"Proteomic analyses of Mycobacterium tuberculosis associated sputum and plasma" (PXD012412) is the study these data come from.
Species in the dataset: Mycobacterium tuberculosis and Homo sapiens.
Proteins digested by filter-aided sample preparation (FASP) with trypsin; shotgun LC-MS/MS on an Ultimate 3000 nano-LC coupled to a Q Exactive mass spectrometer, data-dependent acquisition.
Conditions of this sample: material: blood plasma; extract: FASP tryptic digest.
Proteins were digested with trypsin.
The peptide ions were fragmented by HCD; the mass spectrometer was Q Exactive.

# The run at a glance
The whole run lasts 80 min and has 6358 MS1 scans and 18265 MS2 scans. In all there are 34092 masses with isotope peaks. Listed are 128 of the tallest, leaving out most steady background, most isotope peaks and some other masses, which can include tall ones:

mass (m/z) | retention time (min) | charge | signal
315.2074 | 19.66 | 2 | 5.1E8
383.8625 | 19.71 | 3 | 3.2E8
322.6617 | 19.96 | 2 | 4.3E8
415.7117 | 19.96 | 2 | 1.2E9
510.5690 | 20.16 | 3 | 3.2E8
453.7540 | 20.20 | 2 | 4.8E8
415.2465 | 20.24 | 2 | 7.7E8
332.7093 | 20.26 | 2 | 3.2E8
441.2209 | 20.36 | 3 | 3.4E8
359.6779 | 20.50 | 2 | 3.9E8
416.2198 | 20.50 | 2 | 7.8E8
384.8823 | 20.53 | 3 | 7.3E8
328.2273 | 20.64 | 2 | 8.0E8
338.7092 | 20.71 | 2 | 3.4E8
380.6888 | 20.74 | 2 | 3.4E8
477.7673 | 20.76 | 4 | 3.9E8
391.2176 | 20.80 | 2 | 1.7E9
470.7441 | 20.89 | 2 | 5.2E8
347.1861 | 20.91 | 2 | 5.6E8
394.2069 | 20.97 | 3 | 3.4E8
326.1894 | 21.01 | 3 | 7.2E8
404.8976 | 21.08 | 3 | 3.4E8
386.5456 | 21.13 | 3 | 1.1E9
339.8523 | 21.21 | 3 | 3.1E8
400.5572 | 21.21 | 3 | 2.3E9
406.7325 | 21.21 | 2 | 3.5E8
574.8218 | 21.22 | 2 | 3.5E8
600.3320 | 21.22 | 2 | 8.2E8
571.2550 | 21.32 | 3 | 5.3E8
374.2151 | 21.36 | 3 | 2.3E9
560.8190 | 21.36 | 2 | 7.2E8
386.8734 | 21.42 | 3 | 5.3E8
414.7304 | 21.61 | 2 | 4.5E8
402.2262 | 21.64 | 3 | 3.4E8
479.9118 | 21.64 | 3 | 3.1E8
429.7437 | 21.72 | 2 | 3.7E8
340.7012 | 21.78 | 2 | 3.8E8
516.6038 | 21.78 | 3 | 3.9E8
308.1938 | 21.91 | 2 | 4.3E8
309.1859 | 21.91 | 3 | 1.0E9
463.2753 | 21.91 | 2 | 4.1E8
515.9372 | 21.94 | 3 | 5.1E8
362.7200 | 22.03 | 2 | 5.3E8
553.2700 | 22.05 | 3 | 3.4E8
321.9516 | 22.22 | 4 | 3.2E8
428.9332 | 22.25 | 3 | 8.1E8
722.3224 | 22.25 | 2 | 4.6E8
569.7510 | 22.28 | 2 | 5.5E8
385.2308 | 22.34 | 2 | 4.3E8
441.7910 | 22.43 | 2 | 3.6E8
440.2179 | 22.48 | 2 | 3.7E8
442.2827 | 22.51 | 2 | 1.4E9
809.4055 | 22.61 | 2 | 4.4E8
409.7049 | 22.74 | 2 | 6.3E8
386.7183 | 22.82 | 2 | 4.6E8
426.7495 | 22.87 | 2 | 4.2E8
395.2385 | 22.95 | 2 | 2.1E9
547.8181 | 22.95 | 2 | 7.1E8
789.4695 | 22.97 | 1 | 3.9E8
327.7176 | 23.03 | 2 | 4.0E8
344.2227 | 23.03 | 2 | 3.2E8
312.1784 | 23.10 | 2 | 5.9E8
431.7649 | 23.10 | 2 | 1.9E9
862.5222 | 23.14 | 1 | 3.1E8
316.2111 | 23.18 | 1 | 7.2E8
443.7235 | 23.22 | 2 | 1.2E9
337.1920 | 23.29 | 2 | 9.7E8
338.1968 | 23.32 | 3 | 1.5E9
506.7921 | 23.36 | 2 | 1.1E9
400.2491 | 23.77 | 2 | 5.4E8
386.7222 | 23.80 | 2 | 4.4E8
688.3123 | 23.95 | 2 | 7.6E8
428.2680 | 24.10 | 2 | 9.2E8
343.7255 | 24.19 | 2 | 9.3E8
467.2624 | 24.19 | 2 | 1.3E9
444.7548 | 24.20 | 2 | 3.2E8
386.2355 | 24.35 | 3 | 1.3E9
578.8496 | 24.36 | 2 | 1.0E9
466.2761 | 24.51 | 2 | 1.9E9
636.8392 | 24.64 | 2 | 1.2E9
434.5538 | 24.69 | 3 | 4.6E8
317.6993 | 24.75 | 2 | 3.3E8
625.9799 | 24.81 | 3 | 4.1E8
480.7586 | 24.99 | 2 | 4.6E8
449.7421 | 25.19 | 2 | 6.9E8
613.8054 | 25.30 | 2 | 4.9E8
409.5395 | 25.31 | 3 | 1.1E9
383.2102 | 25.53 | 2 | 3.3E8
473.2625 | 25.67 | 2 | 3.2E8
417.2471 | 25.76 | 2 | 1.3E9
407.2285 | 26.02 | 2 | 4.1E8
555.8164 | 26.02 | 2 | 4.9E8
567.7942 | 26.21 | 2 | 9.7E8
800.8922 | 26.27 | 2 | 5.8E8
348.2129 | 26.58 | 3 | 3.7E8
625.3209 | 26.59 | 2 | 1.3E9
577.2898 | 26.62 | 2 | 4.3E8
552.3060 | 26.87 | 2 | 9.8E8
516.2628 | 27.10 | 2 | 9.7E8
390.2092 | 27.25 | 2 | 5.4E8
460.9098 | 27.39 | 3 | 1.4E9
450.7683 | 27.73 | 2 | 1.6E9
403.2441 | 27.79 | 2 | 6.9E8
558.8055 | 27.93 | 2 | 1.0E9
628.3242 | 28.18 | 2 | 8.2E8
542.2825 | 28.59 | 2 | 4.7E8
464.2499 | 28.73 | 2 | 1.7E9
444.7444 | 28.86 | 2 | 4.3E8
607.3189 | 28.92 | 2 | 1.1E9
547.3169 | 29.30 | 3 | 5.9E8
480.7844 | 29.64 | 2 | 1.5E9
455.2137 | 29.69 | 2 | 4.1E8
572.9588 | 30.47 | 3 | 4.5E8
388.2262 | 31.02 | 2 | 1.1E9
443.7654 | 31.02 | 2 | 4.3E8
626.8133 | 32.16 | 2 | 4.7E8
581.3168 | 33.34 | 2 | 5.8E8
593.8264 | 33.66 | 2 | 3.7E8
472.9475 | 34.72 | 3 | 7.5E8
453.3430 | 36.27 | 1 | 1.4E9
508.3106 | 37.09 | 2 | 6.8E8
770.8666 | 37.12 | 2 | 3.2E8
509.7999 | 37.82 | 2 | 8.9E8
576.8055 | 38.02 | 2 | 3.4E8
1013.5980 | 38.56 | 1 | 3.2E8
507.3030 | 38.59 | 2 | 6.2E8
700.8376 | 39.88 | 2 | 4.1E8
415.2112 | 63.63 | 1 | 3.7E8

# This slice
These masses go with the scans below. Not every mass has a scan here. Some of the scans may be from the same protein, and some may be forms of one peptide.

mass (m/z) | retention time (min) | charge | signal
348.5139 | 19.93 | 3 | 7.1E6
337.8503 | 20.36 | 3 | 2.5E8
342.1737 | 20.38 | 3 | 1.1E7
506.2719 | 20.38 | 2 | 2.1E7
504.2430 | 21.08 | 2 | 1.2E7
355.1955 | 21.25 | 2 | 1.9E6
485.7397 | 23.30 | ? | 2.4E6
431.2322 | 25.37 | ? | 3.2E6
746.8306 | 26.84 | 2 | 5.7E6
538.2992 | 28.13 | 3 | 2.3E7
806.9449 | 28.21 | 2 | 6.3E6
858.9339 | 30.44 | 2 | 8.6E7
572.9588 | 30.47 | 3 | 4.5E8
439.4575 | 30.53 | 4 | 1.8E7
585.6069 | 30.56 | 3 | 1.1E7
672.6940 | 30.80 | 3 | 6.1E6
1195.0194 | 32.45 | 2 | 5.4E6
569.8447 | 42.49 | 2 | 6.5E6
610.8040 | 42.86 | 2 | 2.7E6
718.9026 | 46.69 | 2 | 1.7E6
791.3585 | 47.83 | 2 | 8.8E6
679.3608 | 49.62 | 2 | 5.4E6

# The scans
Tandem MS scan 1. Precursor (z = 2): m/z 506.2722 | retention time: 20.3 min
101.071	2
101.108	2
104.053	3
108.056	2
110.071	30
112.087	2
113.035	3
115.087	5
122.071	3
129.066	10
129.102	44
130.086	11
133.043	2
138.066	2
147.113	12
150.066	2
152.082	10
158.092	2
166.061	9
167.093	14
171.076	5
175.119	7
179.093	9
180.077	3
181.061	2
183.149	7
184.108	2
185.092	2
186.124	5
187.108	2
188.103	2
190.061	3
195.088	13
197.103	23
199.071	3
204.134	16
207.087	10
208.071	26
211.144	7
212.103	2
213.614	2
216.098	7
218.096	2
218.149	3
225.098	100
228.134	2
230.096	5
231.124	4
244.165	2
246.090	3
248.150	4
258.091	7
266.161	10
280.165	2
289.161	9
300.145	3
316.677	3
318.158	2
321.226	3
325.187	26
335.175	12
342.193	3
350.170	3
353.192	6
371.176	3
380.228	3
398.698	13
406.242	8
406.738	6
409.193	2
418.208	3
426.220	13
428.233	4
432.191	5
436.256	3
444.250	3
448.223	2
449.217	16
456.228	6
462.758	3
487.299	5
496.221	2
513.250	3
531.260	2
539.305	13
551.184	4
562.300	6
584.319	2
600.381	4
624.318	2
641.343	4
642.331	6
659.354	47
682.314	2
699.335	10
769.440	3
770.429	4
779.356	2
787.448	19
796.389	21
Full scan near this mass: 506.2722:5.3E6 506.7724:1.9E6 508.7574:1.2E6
Peptide call: SHKPLNMGK, probability 0.99
Peaks accounted for: y1 = 147.113; y2 = 204.134; y3 = 335.175; y4 = 449.217; y5 = 562.300; y6 = 659.354; y7 = 787.448; y8++ = 462.758; b2 = 225.098; b3 = 353.192; y1-H2O = 129.102; y1-NH3 = 130.086; y2-H2O = 186.124; y2-NH3 = 187.108; y4-NH3 = 432.191; y6-NH3 = 642.331; y7-NH3 = 770.429; b2-H2O = 207.087; a2 = 197.103; internal PL-CO = 183.149; internal PL = 211.144; internal NM-CO = 218.096; internal LN = 228.134; internal NM = 246.090; internal HK = 266.161; internal PLN = 325.187; internal PLNM = 456.228; internal PLNMG = 513.250; imm(K) = 101.108; imm(M) = 104.053; imm(H) = 110.071

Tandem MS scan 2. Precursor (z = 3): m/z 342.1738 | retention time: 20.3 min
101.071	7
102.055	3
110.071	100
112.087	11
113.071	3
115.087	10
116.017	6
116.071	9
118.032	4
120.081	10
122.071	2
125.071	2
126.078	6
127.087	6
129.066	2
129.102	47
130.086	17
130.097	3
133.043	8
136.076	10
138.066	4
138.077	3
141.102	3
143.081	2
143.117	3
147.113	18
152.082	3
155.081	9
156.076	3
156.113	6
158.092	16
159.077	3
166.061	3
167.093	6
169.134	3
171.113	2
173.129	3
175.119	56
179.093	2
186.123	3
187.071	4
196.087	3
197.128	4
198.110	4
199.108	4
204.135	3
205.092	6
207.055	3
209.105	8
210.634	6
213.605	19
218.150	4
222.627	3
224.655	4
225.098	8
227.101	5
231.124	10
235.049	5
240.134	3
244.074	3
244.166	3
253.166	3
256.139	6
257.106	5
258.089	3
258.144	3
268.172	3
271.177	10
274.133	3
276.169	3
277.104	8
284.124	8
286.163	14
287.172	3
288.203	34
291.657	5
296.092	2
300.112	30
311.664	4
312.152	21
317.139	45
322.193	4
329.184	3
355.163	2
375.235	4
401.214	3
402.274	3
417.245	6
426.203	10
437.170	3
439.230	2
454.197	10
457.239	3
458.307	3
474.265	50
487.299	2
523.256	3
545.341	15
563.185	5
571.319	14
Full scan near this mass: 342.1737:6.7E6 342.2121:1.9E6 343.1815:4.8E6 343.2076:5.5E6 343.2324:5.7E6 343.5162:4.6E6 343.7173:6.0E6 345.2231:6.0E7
Peptide call: C[Carbamidomethyl]RHPGELR, probability 0.99
Peaks accounted for: y1 = 175.119; y2 = 288.203; y3 = 417.245; y4 = 474.265; y5 = 571.319; y5++ = 286.163; b2 = 317.139; b3 = 454.197; y1-NH3 = 158.092; y2-NH3 = 271.177; y4-NH3 = 457.239; b2-NH3 = 300.112; b3-NH3 = 437.170; a1 = 133.043; a3 = 426.203; internal PG-CO = 127.087; internal PG = 155.081; internal GE-CO = 159.077; internal GE = 187.071; internal PGE = 284.124; imm(E) = 102.055; imm(H) = 110.071; imm(R-NH3) = 112.087

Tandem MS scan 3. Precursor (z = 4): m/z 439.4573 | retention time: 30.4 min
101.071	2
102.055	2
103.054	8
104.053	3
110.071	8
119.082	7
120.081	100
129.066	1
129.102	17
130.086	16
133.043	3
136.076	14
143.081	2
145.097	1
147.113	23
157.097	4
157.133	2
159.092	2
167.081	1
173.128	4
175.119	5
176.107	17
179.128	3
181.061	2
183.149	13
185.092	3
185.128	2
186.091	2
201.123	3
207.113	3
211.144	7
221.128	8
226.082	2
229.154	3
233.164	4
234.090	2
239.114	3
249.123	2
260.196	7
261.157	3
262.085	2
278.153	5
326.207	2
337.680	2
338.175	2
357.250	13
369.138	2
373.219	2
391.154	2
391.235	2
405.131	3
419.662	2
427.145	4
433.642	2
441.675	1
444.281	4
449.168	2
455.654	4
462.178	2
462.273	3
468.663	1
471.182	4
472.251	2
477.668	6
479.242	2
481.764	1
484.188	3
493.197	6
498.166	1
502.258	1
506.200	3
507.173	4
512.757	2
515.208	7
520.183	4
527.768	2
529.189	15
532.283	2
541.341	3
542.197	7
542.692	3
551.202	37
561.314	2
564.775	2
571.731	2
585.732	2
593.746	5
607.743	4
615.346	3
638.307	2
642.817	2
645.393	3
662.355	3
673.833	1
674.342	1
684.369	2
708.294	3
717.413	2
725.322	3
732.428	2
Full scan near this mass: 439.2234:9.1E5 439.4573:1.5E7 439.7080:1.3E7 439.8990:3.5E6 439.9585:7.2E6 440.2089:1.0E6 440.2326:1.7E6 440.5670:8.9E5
Peptide call: FTC[Carbamidomethyl]TVTHTDLPSPLK + a calcium ion in place of two protons (+37.947 Da) (site open), probability 0.90
Peaks accounted for: y1 = 147.113; y2 = 260.196; y3 = 357.250; y3++ = 179.128; y4 = 444.281; y12++ = 673.833; b2 = 249.123; b9++ = 551.202; b10++ = 607.743; y1-H2O = 129.102; y1-NH3 = 130.086; y10-H2O++ = 564.775; b9-H2O++ = 542.197; a2 = 221.128; internal PS-CO = 157.097; internal PS-H2O = 167.081; internal TV-CO = 173.128; internal LP-CO = 183.149; internal PS = 185.092; internal TV = 201.123; internal LP = 211.144; internal TC[Carbamidomethyl]-CO = 234.090; internal TH = 239.114; internal TC[Carbamidomethyl] = 262.085; imm(H) = 110.071; imm(F) = 120.081; imm(C(cam)) = 133.043

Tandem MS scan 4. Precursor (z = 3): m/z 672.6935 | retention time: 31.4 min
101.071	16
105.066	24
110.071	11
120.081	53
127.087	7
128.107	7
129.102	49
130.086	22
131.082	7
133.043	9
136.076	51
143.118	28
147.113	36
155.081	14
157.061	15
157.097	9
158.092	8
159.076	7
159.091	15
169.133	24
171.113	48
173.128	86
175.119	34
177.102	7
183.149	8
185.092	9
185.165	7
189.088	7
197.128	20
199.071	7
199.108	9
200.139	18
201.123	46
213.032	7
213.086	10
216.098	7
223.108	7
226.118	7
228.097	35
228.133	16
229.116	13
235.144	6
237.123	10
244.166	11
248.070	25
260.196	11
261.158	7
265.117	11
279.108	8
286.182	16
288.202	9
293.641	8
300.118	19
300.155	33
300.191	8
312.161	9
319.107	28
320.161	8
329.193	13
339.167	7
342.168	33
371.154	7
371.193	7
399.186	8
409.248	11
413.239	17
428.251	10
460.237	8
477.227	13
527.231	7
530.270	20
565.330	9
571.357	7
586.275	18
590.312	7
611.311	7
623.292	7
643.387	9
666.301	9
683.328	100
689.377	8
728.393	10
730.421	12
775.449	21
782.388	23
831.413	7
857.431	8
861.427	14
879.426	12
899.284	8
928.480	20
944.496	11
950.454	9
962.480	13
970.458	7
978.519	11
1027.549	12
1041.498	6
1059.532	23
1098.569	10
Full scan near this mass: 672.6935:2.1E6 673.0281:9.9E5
Peptide call: TVVQPSVGAAAGPVVPPC[Carbamidomethyl]PGR, probability 0.90
Peaks accounted for: y1 = 175.119; y3 = 329.193; y5 = 586.275; y5++ = 293.641; y6 = 683.328; y6++ = 342.168; y9 = 978.519; b2 = 201.123; b3 = 300.191; b4 = 428.251; y1-NH3 = 158.092; y6-NH3 = 666.301; a2 = 173.128; internal AGP = 226.118; internal VGA = 228.133; imm(Q) = 101.071; imm(C(cam)) = 133.043

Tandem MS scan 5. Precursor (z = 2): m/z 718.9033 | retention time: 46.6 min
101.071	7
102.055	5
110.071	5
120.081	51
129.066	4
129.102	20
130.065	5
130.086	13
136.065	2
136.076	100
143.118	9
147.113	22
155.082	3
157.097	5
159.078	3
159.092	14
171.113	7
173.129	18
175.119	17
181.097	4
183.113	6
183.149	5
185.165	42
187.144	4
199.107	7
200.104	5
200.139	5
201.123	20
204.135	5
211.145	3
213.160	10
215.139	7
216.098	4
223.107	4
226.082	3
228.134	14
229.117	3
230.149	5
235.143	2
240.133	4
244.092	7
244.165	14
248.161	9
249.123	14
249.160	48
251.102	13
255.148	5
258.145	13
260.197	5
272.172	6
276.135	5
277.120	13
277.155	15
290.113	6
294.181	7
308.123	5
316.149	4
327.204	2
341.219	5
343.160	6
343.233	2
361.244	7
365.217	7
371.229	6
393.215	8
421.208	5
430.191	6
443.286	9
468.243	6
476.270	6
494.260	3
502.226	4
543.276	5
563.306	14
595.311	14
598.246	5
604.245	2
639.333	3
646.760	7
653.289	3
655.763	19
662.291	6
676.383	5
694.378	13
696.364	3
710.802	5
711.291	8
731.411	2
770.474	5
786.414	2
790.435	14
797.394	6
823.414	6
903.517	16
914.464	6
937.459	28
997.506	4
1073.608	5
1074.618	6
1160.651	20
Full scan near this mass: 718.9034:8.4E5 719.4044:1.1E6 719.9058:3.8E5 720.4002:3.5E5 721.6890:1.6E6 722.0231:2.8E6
Peptide call: IYSGILNLSDITK, probability 0.99
Peaks accounted for: y1 = 147.113; y2 = 248.161; y3 = 361.244; y4 = 476.270; y5 = 563.306; y6 = 676.383; y7 = 790.435; y8 = 903.517; y10 = 1073.608; y11 = 1160.651; b2 = 277.155; b4 = 421.208; y1-H2O = 129.102; y1-NH3 = 130.086; y2-H2O = 230.149; y3-H2O = 343.233; a2 = 249.160; a4 = 393.215; internal SGI-H2O = 240.133; internal SGI = 258.145; internal YSG-H2O = 290.113; internal YSG = 308.123; internal LSD = 316.149; internal ILN = 341.219; internal SGIL = 371.229; internal NLSD = 430.191; imm(Y) = 136.076; y10 isotope = 1074.618

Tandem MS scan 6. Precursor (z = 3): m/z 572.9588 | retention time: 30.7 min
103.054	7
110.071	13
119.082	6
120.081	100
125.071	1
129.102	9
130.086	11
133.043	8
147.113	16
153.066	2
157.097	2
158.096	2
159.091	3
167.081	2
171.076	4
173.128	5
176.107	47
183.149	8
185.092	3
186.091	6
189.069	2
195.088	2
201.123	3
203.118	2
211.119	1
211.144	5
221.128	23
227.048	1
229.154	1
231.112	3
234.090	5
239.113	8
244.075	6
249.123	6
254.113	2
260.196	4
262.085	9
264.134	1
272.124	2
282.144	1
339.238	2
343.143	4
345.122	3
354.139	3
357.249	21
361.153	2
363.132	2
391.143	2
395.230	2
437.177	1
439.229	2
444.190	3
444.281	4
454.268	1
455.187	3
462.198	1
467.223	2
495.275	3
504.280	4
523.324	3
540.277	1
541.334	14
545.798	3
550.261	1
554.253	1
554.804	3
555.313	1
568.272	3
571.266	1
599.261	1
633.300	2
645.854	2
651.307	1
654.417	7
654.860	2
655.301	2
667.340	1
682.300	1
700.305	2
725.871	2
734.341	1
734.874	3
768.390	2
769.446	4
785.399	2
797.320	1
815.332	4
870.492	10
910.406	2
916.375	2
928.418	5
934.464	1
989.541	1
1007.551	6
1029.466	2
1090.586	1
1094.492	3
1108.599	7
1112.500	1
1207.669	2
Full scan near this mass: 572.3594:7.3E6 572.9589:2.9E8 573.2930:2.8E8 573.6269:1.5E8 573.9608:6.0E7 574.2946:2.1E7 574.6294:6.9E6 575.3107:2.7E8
Against scan 3, the neutral mass is about 37.95 Da lighter. The peaks in common include that scan's b2, y1, y2, y3 and y4. Moved by the same mass, divided by the ion's charge: scan 3's y12++ to 654.860.
Peptide call: FTC[Carbamidomethyl]TVTHTDLPSPLK, probability 0.99
Peaks accounted for: y1 = 147.113; y2 = 260.196; y3 = 357.249; y4 = 444.281; y5 = 541.334; y6 = 654.417; y7 = 769.446; y8 = 870.492; y9 = 1007.551; y9++ = 504.280; y10 = 1108.599; y10++ = 554.804; y11 = 1207.669; y12++ = 654.860; y13++ = 734.874; y14++ = 785.399; b2 = 249.123; y1-H2O = 129.102; y1-NH3 = 130.086; y3-H2O = 339.238; y5-H2O = 523.324; y9-H2O = 989.541; y9-H2O++ = 495.275; y10-H2O = 1090.586; y10-H2O++ = 545.798; y12-H2O++ = 645.854; y13-H2O++ = 725.871; b2-H2O = 231.112; b3-H2O = 391.143; a2 = 221.128; internal PS-CO = 157.097; internal PS-H2O = 167.081; internal TV-CO = 173.128; internal LP-CO = 183.149; internal PS = 185.092; internal TV = 201.123; internal TH-CO = 211.119; internal LP = 211.144; internal TC[Carbamidomethyl]-CO = 234.090; internal TH = 239.113; internal TC[Carbamidomethyl]-H2O = 244.075; internal TC[Carbamidomethyl] = 262.085; internal PSP-H2O = 264.134; internal PSP = 282.144; internal C[Carbamidomethyl]TV-H2O = 343.143; internal TC[Carbamidomethyl]T-H2O = 345.122; internal HTD = 354.139; internal C[Carbamidomethyl]TV = 361.153; internal TC[Carbamidomethyl]T = 363.132; internal LPSP = 395.230; internal TVTH = 439.229; internal THTD = 455.187; internal TC[Carbamidomethyl]TV = 462.198; internal HTDL = 467.223; imm(H) = 110.071; imm(F) = 120.081; imm(C(cam)) = 133.043

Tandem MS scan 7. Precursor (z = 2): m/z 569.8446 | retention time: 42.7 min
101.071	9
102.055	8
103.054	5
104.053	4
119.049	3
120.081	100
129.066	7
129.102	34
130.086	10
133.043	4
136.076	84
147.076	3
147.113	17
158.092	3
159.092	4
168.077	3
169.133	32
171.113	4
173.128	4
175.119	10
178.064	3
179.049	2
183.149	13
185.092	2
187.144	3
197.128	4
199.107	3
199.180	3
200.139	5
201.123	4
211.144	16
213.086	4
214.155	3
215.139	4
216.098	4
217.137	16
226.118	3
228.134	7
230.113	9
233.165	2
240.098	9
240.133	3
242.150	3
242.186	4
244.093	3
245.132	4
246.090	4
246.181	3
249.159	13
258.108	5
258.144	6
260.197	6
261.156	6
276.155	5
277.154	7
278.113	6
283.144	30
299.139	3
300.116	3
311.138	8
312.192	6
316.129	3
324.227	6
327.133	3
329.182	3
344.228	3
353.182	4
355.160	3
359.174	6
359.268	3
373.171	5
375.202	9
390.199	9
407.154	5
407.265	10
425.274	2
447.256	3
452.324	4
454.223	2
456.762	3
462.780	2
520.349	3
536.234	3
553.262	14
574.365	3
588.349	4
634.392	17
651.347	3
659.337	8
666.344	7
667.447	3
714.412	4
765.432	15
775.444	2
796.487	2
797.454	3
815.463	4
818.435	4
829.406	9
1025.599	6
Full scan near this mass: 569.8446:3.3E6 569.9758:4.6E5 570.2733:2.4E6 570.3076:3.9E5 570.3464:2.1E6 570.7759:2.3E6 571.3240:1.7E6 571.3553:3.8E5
Peptide call: LTPLKVPGGEK, probability 0.85; something unlisted, probability 0.15
Peaks accounted for: y1 = 147.113; y2 = 276.155; y4 = 390.199; y7 = 714.412; y9++ = 462.780; y10 = 1025.599; b2 = 215.139; b3 = 312.192; b4 = 425.274; y1-H2O = 129.102; y1-NH3 = 130.086; y2-H2O = 258.144; y4-NH3 = 373.171; b2-H2O = 197.128; b4-H2O = 407.265; a2 = 187.144; imm(E) = 102.055

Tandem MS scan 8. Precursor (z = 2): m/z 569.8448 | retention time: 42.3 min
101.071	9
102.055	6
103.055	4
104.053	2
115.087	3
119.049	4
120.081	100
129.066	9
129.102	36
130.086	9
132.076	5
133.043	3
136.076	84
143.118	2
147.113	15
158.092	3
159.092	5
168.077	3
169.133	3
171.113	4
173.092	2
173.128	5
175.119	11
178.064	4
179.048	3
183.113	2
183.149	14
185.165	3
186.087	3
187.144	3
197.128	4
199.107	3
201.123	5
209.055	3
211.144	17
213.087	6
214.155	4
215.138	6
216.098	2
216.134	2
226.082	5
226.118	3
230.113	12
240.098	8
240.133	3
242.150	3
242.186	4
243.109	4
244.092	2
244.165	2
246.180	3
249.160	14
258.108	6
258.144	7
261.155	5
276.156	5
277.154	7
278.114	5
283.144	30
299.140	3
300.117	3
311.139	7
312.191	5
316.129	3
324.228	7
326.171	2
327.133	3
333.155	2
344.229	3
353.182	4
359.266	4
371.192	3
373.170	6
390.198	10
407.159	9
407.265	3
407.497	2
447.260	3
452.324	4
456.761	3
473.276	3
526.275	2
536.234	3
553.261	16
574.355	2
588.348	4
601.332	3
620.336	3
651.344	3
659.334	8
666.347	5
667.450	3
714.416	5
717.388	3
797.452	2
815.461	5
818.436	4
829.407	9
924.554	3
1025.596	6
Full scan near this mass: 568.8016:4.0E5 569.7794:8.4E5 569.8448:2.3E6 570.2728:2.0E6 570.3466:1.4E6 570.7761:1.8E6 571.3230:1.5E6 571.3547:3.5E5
Same precursor as scan 7 and at about the same time. Shared peaks include that scan's b2, b3, y1, y2, y4, y7 and y10.
Peptide call: LTPLKVPGGEK, probability 0.85; something unlisted, probability 0.15
Peaks accounted for: y1 = 147.113; y2 = 276.156; y4 = 390.198; y7 = 714.416; y9 = 924.554; y10 = 1025.596; b2 = 215.138; b3 = 312.191; y1-H2O = 129.102; y1-NH3 = 130.086; y2-H2O = 258.144; y4-NH3 = 373.170; b2-H2O = 197.128; b4-H2O = 407.265; a2 = 187.144; imm(E) = 102.055

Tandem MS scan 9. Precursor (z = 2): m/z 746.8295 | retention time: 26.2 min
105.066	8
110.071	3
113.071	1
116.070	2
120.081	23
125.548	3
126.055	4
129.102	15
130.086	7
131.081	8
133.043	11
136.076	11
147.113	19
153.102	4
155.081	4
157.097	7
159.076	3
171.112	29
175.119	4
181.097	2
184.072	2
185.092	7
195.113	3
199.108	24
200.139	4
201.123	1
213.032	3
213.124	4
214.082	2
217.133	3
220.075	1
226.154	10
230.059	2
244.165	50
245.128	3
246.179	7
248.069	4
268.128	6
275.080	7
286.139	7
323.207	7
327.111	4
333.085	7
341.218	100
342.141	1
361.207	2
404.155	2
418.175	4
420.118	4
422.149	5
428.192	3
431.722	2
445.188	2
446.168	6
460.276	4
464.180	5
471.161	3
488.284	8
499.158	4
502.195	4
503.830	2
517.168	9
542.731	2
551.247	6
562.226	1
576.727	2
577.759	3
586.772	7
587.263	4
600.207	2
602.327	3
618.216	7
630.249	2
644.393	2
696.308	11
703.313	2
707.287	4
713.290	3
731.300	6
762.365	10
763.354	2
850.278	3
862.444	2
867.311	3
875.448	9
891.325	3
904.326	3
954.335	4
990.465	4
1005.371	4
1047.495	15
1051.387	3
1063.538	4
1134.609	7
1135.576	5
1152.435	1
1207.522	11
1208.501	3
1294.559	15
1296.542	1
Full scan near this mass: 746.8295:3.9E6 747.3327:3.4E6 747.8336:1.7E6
Peptide call: TPSC[Carbamidomethyl]GDIC[Carbamidomethyl]NFPPK, probability 0.99
Peaks accounted for: y1 = 147.113; y2 = 244.165; y3 = 341.218; y4 = 488.284; y5 = 602.327; y6 = 762.365; y7 = 875.448; y8 = 990.465; y9 = 1047.495; y10 = 1207.522; y11 = 1294.559; y12++ = 696.308; b2 = 199.108; b3 = 286.139; b4 = 446.168; b6 = 618.216; b7 = 731.300; b8 = 891.325; b9 = 1005.371; b10 = 1152.435; y1-H2O = 129.102; y1-NH3 = 130.086; y2-H2O = 226.154; y3-H2O = 323.207; b2-H2O = 181.097; b3-H2O = 268.128; b6-H2O = 600.207; b7-H2O = 713.290; a2 = 171.112; a4 = 418.175; internal PS-CO = 157.097; internal PS = 185.092; internal PP = 195.113; internal FP-CO = 217.133; internal SC[Carbamidomethyl]-CO = 220.075; internal SC[Carbamidomethyl]-H2O = 230.059; internal FP = 245.128; internal SC[Carbamidomethyl] = 248.069; internal C[Carbamidomethyl]N = 275.080; internal C[Carbamidomethyl]GD = 333.085; internal SC[Carbamidomethyl]GD = 420.118; internal C[Carbamidomethyl]NF = 422.149; internal PSC[Carbamidomethyl]GD = 517.168; imm(F) = 120.081; imm(C(cam)) = 133.043

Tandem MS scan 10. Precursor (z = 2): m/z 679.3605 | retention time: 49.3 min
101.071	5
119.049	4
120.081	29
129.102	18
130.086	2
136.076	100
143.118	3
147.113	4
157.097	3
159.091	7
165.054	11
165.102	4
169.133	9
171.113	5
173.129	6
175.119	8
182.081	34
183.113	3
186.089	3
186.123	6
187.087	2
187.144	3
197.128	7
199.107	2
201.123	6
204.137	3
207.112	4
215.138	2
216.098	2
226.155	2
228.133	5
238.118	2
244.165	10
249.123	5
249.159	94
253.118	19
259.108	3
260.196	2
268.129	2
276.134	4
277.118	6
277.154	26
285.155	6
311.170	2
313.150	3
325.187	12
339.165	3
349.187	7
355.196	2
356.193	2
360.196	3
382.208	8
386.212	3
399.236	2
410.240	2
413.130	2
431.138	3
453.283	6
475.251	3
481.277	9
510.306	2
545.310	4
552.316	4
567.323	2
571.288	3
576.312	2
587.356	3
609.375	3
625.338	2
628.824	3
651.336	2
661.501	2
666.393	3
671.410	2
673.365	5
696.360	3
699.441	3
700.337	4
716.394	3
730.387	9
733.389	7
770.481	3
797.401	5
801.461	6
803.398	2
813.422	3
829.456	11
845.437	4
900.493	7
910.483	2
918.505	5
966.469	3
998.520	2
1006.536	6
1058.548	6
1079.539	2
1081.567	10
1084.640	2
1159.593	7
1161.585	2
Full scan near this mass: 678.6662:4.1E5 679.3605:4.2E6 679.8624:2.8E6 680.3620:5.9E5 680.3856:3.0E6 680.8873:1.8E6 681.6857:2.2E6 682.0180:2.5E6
Peptide call: YIYGKPVQGVAY, probability 0.99
Peaks accounted for: y1 = 182.081; y2 = 253.118; y7 = 733.389; y9 = 918.505; y10 = 1081.567; b2 = 277.154; b5 = 625.338; b9 = 1006.536; a2 = 249.159; internal GV-CO = 129.102; internal VA-CO = 143.118; internal GV = 157.097; internal PV-CO = 169.133; internal VA = 171.113; internal QG = 186.089; internal GK = 186.123; internal PV = 197.128; internal KP = 226.155; internal VQ = 228.133; internal VQG = 285.155; internal PVQ = 325.187; internal YGK = 349.187; internal QGVA = 356.193; internal PVQG = 382.208; internal KPVQ = 453.283; internal PVQGV = 481.277; internal PVQGVA = 552.316; imm(Q) = 101.071; imm(Y) = 136.076

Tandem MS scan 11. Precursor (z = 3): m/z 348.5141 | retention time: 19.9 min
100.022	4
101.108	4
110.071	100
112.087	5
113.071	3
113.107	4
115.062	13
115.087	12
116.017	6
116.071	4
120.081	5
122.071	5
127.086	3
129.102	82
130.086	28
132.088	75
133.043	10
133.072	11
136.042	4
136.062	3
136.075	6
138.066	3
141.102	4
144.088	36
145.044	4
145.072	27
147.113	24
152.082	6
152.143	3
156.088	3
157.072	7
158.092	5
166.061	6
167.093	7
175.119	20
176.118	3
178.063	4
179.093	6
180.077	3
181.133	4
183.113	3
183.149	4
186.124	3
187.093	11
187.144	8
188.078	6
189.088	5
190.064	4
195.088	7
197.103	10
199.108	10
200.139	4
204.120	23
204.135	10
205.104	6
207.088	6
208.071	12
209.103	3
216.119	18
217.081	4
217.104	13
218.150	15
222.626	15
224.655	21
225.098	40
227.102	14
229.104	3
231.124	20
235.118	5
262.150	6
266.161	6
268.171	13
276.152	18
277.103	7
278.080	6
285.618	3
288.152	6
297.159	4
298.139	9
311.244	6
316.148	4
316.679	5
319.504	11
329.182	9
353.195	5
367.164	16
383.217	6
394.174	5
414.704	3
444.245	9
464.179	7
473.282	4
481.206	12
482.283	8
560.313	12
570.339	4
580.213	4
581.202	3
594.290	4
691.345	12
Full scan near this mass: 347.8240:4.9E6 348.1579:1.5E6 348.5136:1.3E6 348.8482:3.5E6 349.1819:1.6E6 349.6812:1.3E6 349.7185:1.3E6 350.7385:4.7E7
Against scan 1, this peptide measures about 31.99 Da heavier. The peaks in common include scan 1's b2, b3, y1 and y2. Shifted by that mass: that scan's y3 to 367.164, y4 to 481.206, y5 to 594.290, y6 to 691.345.
Peptide call: SHKPLNM[Dioxidation]GK, probability 0.90
Peaks accounted for: y1 = 147.113; y2 = 204.135; y3 = 367.164; y4 = 481.206; y5 = 594.290; y6 = 691.345; y8+++ = 319.504; b2 = 225.098; b3 = 353.195; y1-H2O = 129.102; y1-NH3 = 130.086; y2-H2O = 186.124; y4-NH3 = 464.179; b2-H2O = 207.088; a2 = 197.103; imm(K) = 101.108; imm(H) = 110.071

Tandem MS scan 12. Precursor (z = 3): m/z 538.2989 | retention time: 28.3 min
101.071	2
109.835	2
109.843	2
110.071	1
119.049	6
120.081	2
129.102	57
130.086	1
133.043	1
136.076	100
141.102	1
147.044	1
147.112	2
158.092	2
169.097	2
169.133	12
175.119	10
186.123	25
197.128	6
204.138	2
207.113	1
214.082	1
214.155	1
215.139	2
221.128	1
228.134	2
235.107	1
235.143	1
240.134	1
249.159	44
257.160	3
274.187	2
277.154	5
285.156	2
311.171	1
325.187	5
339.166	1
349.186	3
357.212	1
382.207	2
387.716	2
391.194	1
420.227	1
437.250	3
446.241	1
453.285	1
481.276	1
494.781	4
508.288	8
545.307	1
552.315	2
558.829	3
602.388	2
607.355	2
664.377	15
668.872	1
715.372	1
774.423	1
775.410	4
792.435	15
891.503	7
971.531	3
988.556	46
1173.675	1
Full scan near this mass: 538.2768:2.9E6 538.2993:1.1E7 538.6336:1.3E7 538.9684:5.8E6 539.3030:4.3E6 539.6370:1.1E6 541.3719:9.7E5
Compared with scan 10, the neutral mass is about 255.17 Da heavier. Shared peaks include that scan's b2. Shifted by that mass: that scan's y1 to 437.250 (y3 here), y2 to 508.288 (y4 here), y7 to 988.556 (y9 here), y9 to 1173.675 (y11 here).
Peptide call: YIYGKPVQGVAYVR, probability 0.99
Peaks accounted for: y1 = 175.119; y2 = 274.187; y3 = 437.250; y4 = 508.288; y5 = 607.355; y6 = 664.377; y7 = 792.435; y8 = 891.503; y9 = 988.556; y9++ = 494.781; y10++ = 558.829; y11 = 1173.675; y12++ = 668.872; b2 = 277.154; y1-NH3 = 158.092; y2-NH3 = 257.160; y3-NH3 = 420.227; y7-NH3 = 775.410; y9-NH3 = 971.531; a2 = 249.159; internal PV-CO = 169.133; internal GK = 186.123; internal PV = 197.128; internal AY-CO = 207.113; internal VQ = 228.134; internal AY = 235.107; internal VQG = 285.156; internal PVQ = 325.187; internal YGK = 349.186; internal PVQG = 382.207; internal GVAY = 391.194; internal YGKP = 446.241; internal PVQGV = 481.276; internal PVQGVA = 552.315; imm(Q) = 101.071; imm(Y) = 136.076

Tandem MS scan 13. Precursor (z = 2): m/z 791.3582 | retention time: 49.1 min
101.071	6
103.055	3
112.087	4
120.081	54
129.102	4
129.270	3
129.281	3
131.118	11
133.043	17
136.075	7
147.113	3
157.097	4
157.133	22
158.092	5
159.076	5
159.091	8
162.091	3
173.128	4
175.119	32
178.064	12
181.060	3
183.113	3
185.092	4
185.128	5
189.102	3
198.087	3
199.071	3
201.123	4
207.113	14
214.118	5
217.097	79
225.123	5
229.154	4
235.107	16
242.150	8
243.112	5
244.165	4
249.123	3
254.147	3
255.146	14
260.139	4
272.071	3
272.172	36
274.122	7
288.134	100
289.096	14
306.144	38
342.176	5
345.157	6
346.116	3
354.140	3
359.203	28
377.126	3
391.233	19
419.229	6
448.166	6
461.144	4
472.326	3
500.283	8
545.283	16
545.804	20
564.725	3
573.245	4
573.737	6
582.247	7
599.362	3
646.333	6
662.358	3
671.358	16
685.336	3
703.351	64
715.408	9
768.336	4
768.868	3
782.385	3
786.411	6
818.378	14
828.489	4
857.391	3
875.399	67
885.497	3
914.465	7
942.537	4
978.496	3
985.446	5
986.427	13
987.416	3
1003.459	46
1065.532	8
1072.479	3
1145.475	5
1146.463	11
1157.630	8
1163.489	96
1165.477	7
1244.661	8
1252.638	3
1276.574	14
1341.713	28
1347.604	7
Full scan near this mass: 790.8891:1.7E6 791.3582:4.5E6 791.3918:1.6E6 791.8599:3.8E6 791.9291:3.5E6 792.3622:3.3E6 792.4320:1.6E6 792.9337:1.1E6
Peptide call: FSAIC[Carbamidomethyl]QGDGTWSPR, probability 0.99
Peaks accounted for: y1 = 175.119; y2 = 272.172; y3 = 359.203; y4 = 545.283; y5 = 646.333; y6 = 703.351; y7 = 818.378; y8 = 875.399; y9 = 1003.459; y10 = 1163.489; y10++ = 582.247; y11 = 1276.574; y12 = 1347.604; b2 = 235.107; b3 = 306.144; b4 = 419.229; y1-NH3 = 158.092; y2-NH3 = 255.146; y3-NH3 = 342.176; y6-H2O = 685.336; y8-H2O = 857.391; y9-H2O = 985.446; y9-NH3 = 986.427; y10-H2O = 1145.475; y10-NH3 = 1146.463; y10-H2O++ = 573.245; y10-NH3++ = 573.737; b2-H2O = 217.097; b3-H2O = 288.134; a2 = 207.113; a4 = 391.233; internal SP-CO = 157.097; internal AI-CO = 157.133; internal SA = 159.076; internal SP = 185.092; internal AI = 185.128; internal IC[Carbamidomethyl] = 274.122; internal C[Carbamidomethyl]Q = 289.096; internal AIC[Carbamidomethyl] = 345.157; internal C[Carbamidomethyl]QG = 346.116; internal C[Carbamidomethyl]QGD = 461.144; imm(Q) = 101.071; imm(R-NH3) = 112.087; imm(F) = 120.081; imm(C(cam)) = 133.043; imm(W) = 159.091

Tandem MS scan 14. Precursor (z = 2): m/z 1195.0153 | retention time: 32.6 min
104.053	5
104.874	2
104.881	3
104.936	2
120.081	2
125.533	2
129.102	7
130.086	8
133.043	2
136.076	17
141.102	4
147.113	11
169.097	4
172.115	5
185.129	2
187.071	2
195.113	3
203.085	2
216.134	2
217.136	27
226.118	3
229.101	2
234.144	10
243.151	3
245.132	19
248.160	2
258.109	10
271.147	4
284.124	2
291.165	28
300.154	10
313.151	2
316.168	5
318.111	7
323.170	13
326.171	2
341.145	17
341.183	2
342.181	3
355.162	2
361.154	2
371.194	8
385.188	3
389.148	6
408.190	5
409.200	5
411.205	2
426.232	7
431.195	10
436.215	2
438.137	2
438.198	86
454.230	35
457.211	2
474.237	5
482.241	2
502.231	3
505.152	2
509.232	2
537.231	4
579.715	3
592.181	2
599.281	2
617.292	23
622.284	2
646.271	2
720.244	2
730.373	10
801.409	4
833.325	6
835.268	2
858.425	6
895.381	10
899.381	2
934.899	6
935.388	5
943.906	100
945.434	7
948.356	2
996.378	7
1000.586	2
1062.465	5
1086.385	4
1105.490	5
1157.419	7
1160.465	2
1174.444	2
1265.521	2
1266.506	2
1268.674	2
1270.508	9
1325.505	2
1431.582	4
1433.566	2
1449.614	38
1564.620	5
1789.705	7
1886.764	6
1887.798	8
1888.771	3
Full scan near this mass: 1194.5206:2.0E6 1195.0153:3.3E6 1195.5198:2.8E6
Peptide call: no confident match
Part of the spectrum fits: MLADAPPQDPSC[Carbamidomethyl]C[Carbamidomethyl]SGALYYGSK/2 at m/z 1194.52, with y1 = 147.113; y2 = 234.144; b2 = 245.132; y3 = 291.165; b3 = 316.168; b4 = 431.195; y4 = 454.230; b5 = 502.231; y5 = 617.292; y6 = 730.373; y7 = 801.409; y11 = 1265.521; y13 = 1449.614

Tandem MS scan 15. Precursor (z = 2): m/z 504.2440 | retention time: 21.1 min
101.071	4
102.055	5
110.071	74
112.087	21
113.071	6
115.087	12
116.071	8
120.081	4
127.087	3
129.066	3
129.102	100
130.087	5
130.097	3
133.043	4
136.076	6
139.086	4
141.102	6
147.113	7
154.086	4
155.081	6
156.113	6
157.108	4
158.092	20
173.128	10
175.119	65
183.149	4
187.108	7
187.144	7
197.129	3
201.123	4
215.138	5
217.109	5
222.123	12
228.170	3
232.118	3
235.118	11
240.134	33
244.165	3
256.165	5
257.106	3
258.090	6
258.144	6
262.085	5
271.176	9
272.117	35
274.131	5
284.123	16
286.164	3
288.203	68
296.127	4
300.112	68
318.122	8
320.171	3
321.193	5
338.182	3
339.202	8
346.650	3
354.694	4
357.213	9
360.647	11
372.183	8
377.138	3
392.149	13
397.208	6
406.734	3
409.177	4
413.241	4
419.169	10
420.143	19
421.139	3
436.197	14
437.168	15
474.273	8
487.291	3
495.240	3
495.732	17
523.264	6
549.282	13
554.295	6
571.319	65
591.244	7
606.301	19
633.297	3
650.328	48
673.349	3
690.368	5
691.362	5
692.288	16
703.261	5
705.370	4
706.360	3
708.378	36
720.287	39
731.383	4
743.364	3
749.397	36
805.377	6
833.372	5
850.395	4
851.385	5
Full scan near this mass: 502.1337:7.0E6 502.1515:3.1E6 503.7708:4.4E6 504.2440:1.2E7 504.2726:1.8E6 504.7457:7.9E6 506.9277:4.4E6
Against scan 2, the neutral mass is about 17.03 Da lighter. Recurring here: scan 2's y1, y2, y5 and y5++. Shifted by that mass: scan 2's b2 to 300.112, b3 to 437.168.
Peptide call: C[Pyro-carbamidomethyl]RHPGELR, probability 0.75; something unlisted, probability 0.25
Peaks accounted for: y1 = 175.119; y2 = 288.203; y5 = 571.319; y5++ = 286.164; y6 = 708.378; y6++ = 354.694; b2 = 300.112; b3 = 437.168; b5 = 591.244; b5++ = 296.127; b6 = 720.287; b6++ = 360.647; b7 = 833.372; y1-H2O = 157.108; y1-NH3 = 158.092; y2-NH3 = 271.176; y5-NH3 = 554.295; y6-H2O = 690.368; b3-NH3 = 420.143; b6-NH3 = 703.261; a2 = 272.117; a3 = 409.177; a6 = 692.288; a7 = 805.377; precursor-H2O++ = 495.240; precursor-NH3++ = 495.732; internal PG-CO = 127.087; internal PG = 155.081; internal HP = 235.118; internal PGE = 284.123; internal PGEL = 397.208; imm(E) = 102.055; imm(H) = 110.071; imm(R-NH3) = 112.087

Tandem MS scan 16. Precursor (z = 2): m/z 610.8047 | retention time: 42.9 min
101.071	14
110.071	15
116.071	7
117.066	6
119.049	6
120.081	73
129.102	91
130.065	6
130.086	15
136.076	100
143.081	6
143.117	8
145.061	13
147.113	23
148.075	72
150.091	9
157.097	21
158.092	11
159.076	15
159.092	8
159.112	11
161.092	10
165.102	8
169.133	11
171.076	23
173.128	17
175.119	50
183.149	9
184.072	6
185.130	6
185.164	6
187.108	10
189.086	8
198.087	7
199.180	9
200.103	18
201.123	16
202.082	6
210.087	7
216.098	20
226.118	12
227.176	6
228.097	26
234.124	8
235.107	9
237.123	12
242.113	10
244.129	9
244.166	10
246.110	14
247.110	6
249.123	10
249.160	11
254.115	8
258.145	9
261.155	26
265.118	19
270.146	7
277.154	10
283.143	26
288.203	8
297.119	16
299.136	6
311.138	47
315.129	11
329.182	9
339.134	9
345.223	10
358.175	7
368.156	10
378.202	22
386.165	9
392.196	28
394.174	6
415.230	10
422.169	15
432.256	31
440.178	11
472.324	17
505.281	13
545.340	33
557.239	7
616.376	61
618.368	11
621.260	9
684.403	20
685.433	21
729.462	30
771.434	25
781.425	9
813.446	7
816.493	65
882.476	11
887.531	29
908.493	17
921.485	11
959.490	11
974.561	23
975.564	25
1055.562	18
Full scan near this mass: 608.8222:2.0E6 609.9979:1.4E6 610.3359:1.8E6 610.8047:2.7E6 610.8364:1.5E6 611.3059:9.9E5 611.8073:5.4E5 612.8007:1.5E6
Peptide call: no peptide assigned

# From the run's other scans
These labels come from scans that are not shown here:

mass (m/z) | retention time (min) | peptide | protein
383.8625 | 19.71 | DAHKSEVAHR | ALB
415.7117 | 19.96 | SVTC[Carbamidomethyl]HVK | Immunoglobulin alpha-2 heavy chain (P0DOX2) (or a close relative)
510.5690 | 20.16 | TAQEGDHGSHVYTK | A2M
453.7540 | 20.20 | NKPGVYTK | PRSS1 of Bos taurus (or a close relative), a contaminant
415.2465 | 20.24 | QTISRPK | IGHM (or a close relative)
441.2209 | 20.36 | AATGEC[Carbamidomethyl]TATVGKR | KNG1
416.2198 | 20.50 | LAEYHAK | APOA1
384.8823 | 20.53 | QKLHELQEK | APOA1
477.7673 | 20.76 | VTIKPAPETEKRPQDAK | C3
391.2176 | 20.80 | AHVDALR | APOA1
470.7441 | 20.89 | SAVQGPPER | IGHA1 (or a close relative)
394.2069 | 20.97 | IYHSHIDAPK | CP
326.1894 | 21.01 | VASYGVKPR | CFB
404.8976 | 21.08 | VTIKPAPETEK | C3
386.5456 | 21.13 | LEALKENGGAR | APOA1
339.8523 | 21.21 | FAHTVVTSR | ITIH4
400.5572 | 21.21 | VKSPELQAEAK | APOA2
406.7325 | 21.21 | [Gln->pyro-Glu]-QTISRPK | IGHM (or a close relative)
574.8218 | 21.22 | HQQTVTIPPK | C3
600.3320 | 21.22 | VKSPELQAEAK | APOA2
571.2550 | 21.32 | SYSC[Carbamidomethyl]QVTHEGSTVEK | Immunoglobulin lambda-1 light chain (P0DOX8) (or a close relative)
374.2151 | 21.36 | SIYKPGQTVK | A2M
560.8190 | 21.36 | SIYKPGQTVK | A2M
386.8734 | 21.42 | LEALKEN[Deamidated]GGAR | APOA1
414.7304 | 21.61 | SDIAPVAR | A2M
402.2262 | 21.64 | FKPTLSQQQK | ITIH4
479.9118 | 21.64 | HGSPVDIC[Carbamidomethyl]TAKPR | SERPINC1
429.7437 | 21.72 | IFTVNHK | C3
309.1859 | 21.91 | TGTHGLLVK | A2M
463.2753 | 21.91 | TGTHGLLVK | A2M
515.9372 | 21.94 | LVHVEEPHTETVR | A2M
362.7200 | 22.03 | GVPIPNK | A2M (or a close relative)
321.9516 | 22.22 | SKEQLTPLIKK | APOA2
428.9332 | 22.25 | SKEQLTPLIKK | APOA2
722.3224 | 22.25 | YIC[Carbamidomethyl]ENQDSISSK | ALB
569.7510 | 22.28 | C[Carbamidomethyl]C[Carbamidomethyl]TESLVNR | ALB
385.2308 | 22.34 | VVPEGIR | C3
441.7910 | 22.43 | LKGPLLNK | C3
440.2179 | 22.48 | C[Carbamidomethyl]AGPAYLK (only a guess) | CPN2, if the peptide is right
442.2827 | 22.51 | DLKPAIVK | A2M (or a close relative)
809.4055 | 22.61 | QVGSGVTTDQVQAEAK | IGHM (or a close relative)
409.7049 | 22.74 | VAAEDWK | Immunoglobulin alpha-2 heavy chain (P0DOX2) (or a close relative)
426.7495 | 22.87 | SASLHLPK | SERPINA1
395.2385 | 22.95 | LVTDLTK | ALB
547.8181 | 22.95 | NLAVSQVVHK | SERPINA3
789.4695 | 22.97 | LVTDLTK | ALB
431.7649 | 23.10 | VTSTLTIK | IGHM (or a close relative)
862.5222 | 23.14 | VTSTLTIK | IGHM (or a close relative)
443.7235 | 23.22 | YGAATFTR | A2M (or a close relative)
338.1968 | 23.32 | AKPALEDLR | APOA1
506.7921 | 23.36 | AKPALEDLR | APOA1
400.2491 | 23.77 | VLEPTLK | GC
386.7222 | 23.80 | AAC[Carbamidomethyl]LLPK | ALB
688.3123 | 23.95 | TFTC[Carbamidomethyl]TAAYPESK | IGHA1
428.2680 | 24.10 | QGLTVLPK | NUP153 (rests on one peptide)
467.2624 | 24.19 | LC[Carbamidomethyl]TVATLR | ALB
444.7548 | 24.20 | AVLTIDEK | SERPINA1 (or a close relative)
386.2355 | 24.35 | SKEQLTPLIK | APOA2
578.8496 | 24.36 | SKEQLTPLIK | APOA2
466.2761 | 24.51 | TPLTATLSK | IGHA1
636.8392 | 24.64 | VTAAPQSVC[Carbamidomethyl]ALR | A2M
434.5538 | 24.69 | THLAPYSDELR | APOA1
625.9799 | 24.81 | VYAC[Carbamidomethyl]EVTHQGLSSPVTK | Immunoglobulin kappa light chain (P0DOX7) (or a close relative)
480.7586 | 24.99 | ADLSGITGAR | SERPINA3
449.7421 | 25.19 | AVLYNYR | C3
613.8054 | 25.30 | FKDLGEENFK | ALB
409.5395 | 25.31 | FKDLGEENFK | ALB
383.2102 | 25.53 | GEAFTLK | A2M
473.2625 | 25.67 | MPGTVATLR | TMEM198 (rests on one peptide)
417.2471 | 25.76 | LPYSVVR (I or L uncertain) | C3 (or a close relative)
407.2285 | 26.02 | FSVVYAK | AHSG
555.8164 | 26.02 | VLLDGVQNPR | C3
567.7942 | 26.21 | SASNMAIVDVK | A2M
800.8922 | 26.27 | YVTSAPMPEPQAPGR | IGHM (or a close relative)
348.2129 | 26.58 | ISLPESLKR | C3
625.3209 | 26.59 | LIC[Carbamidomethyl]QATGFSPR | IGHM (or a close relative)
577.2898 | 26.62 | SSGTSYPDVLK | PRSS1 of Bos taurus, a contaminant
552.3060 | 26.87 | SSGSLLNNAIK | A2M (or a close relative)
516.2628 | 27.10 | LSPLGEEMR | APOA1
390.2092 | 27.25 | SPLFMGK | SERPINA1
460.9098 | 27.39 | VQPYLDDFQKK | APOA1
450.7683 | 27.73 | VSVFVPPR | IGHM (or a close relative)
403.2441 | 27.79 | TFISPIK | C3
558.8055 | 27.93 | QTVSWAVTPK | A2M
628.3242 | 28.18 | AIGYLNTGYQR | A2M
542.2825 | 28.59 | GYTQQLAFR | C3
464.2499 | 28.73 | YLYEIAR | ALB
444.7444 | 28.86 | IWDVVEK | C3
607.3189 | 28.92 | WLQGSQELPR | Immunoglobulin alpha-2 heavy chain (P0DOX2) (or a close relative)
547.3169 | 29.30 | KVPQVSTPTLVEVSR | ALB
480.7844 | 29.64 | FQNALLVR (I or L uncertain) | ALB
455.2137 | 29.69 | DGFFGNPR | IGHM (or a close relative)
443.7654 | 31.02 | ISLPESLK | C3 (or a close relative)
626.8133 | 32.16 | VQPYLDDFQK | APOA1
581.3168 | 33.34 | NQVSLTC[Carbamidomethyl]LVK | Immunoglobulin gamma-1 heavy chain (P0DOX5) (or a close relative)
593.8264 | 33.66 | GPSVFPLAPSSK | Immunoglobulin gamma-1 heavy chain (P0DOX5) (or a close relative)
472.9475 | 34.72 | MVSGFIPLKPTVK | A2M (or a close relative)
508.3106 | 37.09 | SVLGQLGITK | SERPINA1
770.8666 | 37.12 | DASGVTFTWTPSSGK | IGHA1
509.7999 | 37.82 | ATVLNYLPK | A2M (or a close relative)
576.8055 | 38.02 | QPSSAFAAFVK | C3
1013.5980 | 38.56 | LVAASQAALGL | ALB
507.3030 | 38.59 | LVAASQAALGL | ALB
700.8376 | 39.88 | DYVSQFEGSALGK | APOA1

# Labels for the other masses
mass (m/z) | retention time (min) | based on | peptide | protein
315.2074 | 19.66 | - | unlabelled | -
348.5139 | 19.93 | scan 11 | SHKPLNM[Dioxidation]GK | C4B (or a close relative)
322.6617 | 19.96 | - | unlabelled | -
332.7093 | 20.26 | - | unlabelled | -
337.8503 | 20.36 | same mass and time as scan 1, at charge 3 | SHKPLNMGK | C4B (or a close relative)
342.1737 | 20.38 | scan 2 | C[Carbamidomethyl]RHPGELR | C4BPA
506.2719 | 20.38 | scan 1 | SHKPLNMGK | C4B (or a close relative)
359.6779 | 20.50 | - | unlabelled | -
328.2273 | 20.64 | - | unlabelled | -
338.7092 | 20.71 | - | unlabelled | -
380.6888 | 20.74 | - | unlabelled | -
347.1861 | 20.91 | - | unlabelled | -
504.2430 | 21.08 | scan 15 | C[Pyro-carbamidomethyl]RHPGELR (uncertain) | C4BPA, if the peptide is right
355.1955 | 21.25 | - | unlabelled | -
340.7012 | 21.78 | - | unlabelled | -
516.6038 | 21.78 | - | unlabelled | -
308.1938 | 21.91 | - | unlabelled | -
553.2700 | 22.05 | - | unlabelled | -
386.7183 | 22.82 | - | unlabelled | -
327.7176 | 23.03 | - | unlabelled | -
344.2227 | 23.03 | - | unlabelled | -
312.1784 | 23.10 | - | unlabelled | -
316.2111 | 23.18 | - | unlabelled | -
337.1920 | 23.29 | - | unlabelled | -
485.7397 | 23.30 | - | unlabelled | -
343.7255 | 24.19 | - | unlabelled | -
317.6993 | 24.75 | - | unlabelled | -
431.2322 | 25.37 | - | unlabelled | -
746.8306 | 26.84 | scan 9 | TPSC[Carbamidomethyl]GDIC[Carbamidomethyl]NFPPK | C4BPA
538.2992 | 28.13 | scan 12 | YIYGKPVQGVAYVR | C4B (or a close relative)
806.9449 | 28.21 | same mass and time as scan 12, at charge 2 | YIYGKPVQGVAYVR | C4B (or a close relative)
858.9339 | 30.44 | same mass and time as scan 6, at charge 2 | FTC[Carbamidomethyl]TVTHTDLPSPLK | IGHM (or a close relative)
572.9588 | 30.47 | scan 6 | FTC[Carbamidomethyl]TVTHTDLPSPLK | IGHM (or a close relative)
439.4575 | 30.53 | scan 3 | FTC[Carbamidomethyl]TVTHTDLPSPLK + a calcium ion in place of two protons (+37.947 Da) (site open) | IGHM (or a close relative)
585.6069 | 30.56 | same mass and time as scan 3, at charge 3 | FTC[Carbamidomethyl]TVTHTDLPSPLK + a calcium ion in place of two protons (+37.947 Da) (site open) | IGHM (or a close relative)
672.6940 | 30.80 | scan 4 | TVVQPSVGAAAGPVVPPC[Carbamidomethyl]PGR | AHSG
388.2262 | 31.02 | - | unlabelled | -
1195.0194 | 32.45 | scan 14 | unlabelled | -
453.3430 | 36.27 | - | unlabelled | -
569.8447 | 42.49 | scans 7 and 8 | LTPLKVPGGEK | TTN
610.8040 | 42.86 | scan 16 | unlabelled | -
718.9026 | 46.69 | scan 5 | IYSGILNLSDITK | KLKB1
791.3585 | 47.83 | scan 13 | FSAIC[Carbamidomethyl]QGDGTWSPR | C4BPA
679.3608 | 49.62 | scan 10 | YIYGKPVQGVAY | C4B (or a close relative)
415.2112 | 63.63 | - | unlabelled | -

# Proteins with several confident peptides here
- Scans 1, 10, 11 and 12: 3 peptides of Complement C4-B (C4B, P0C0L5). These scans cover residues 270-283 and 615-623 of its 1744 residues. Each could also come from a close relative.
- Scans 2, 9 and 13: 3 peptides of C4b-binding protein alpha chain (C4BPA, P04003). These scans cover residues 113-120 and 405-431 of its 597 residues. Scan 15 may belong here too.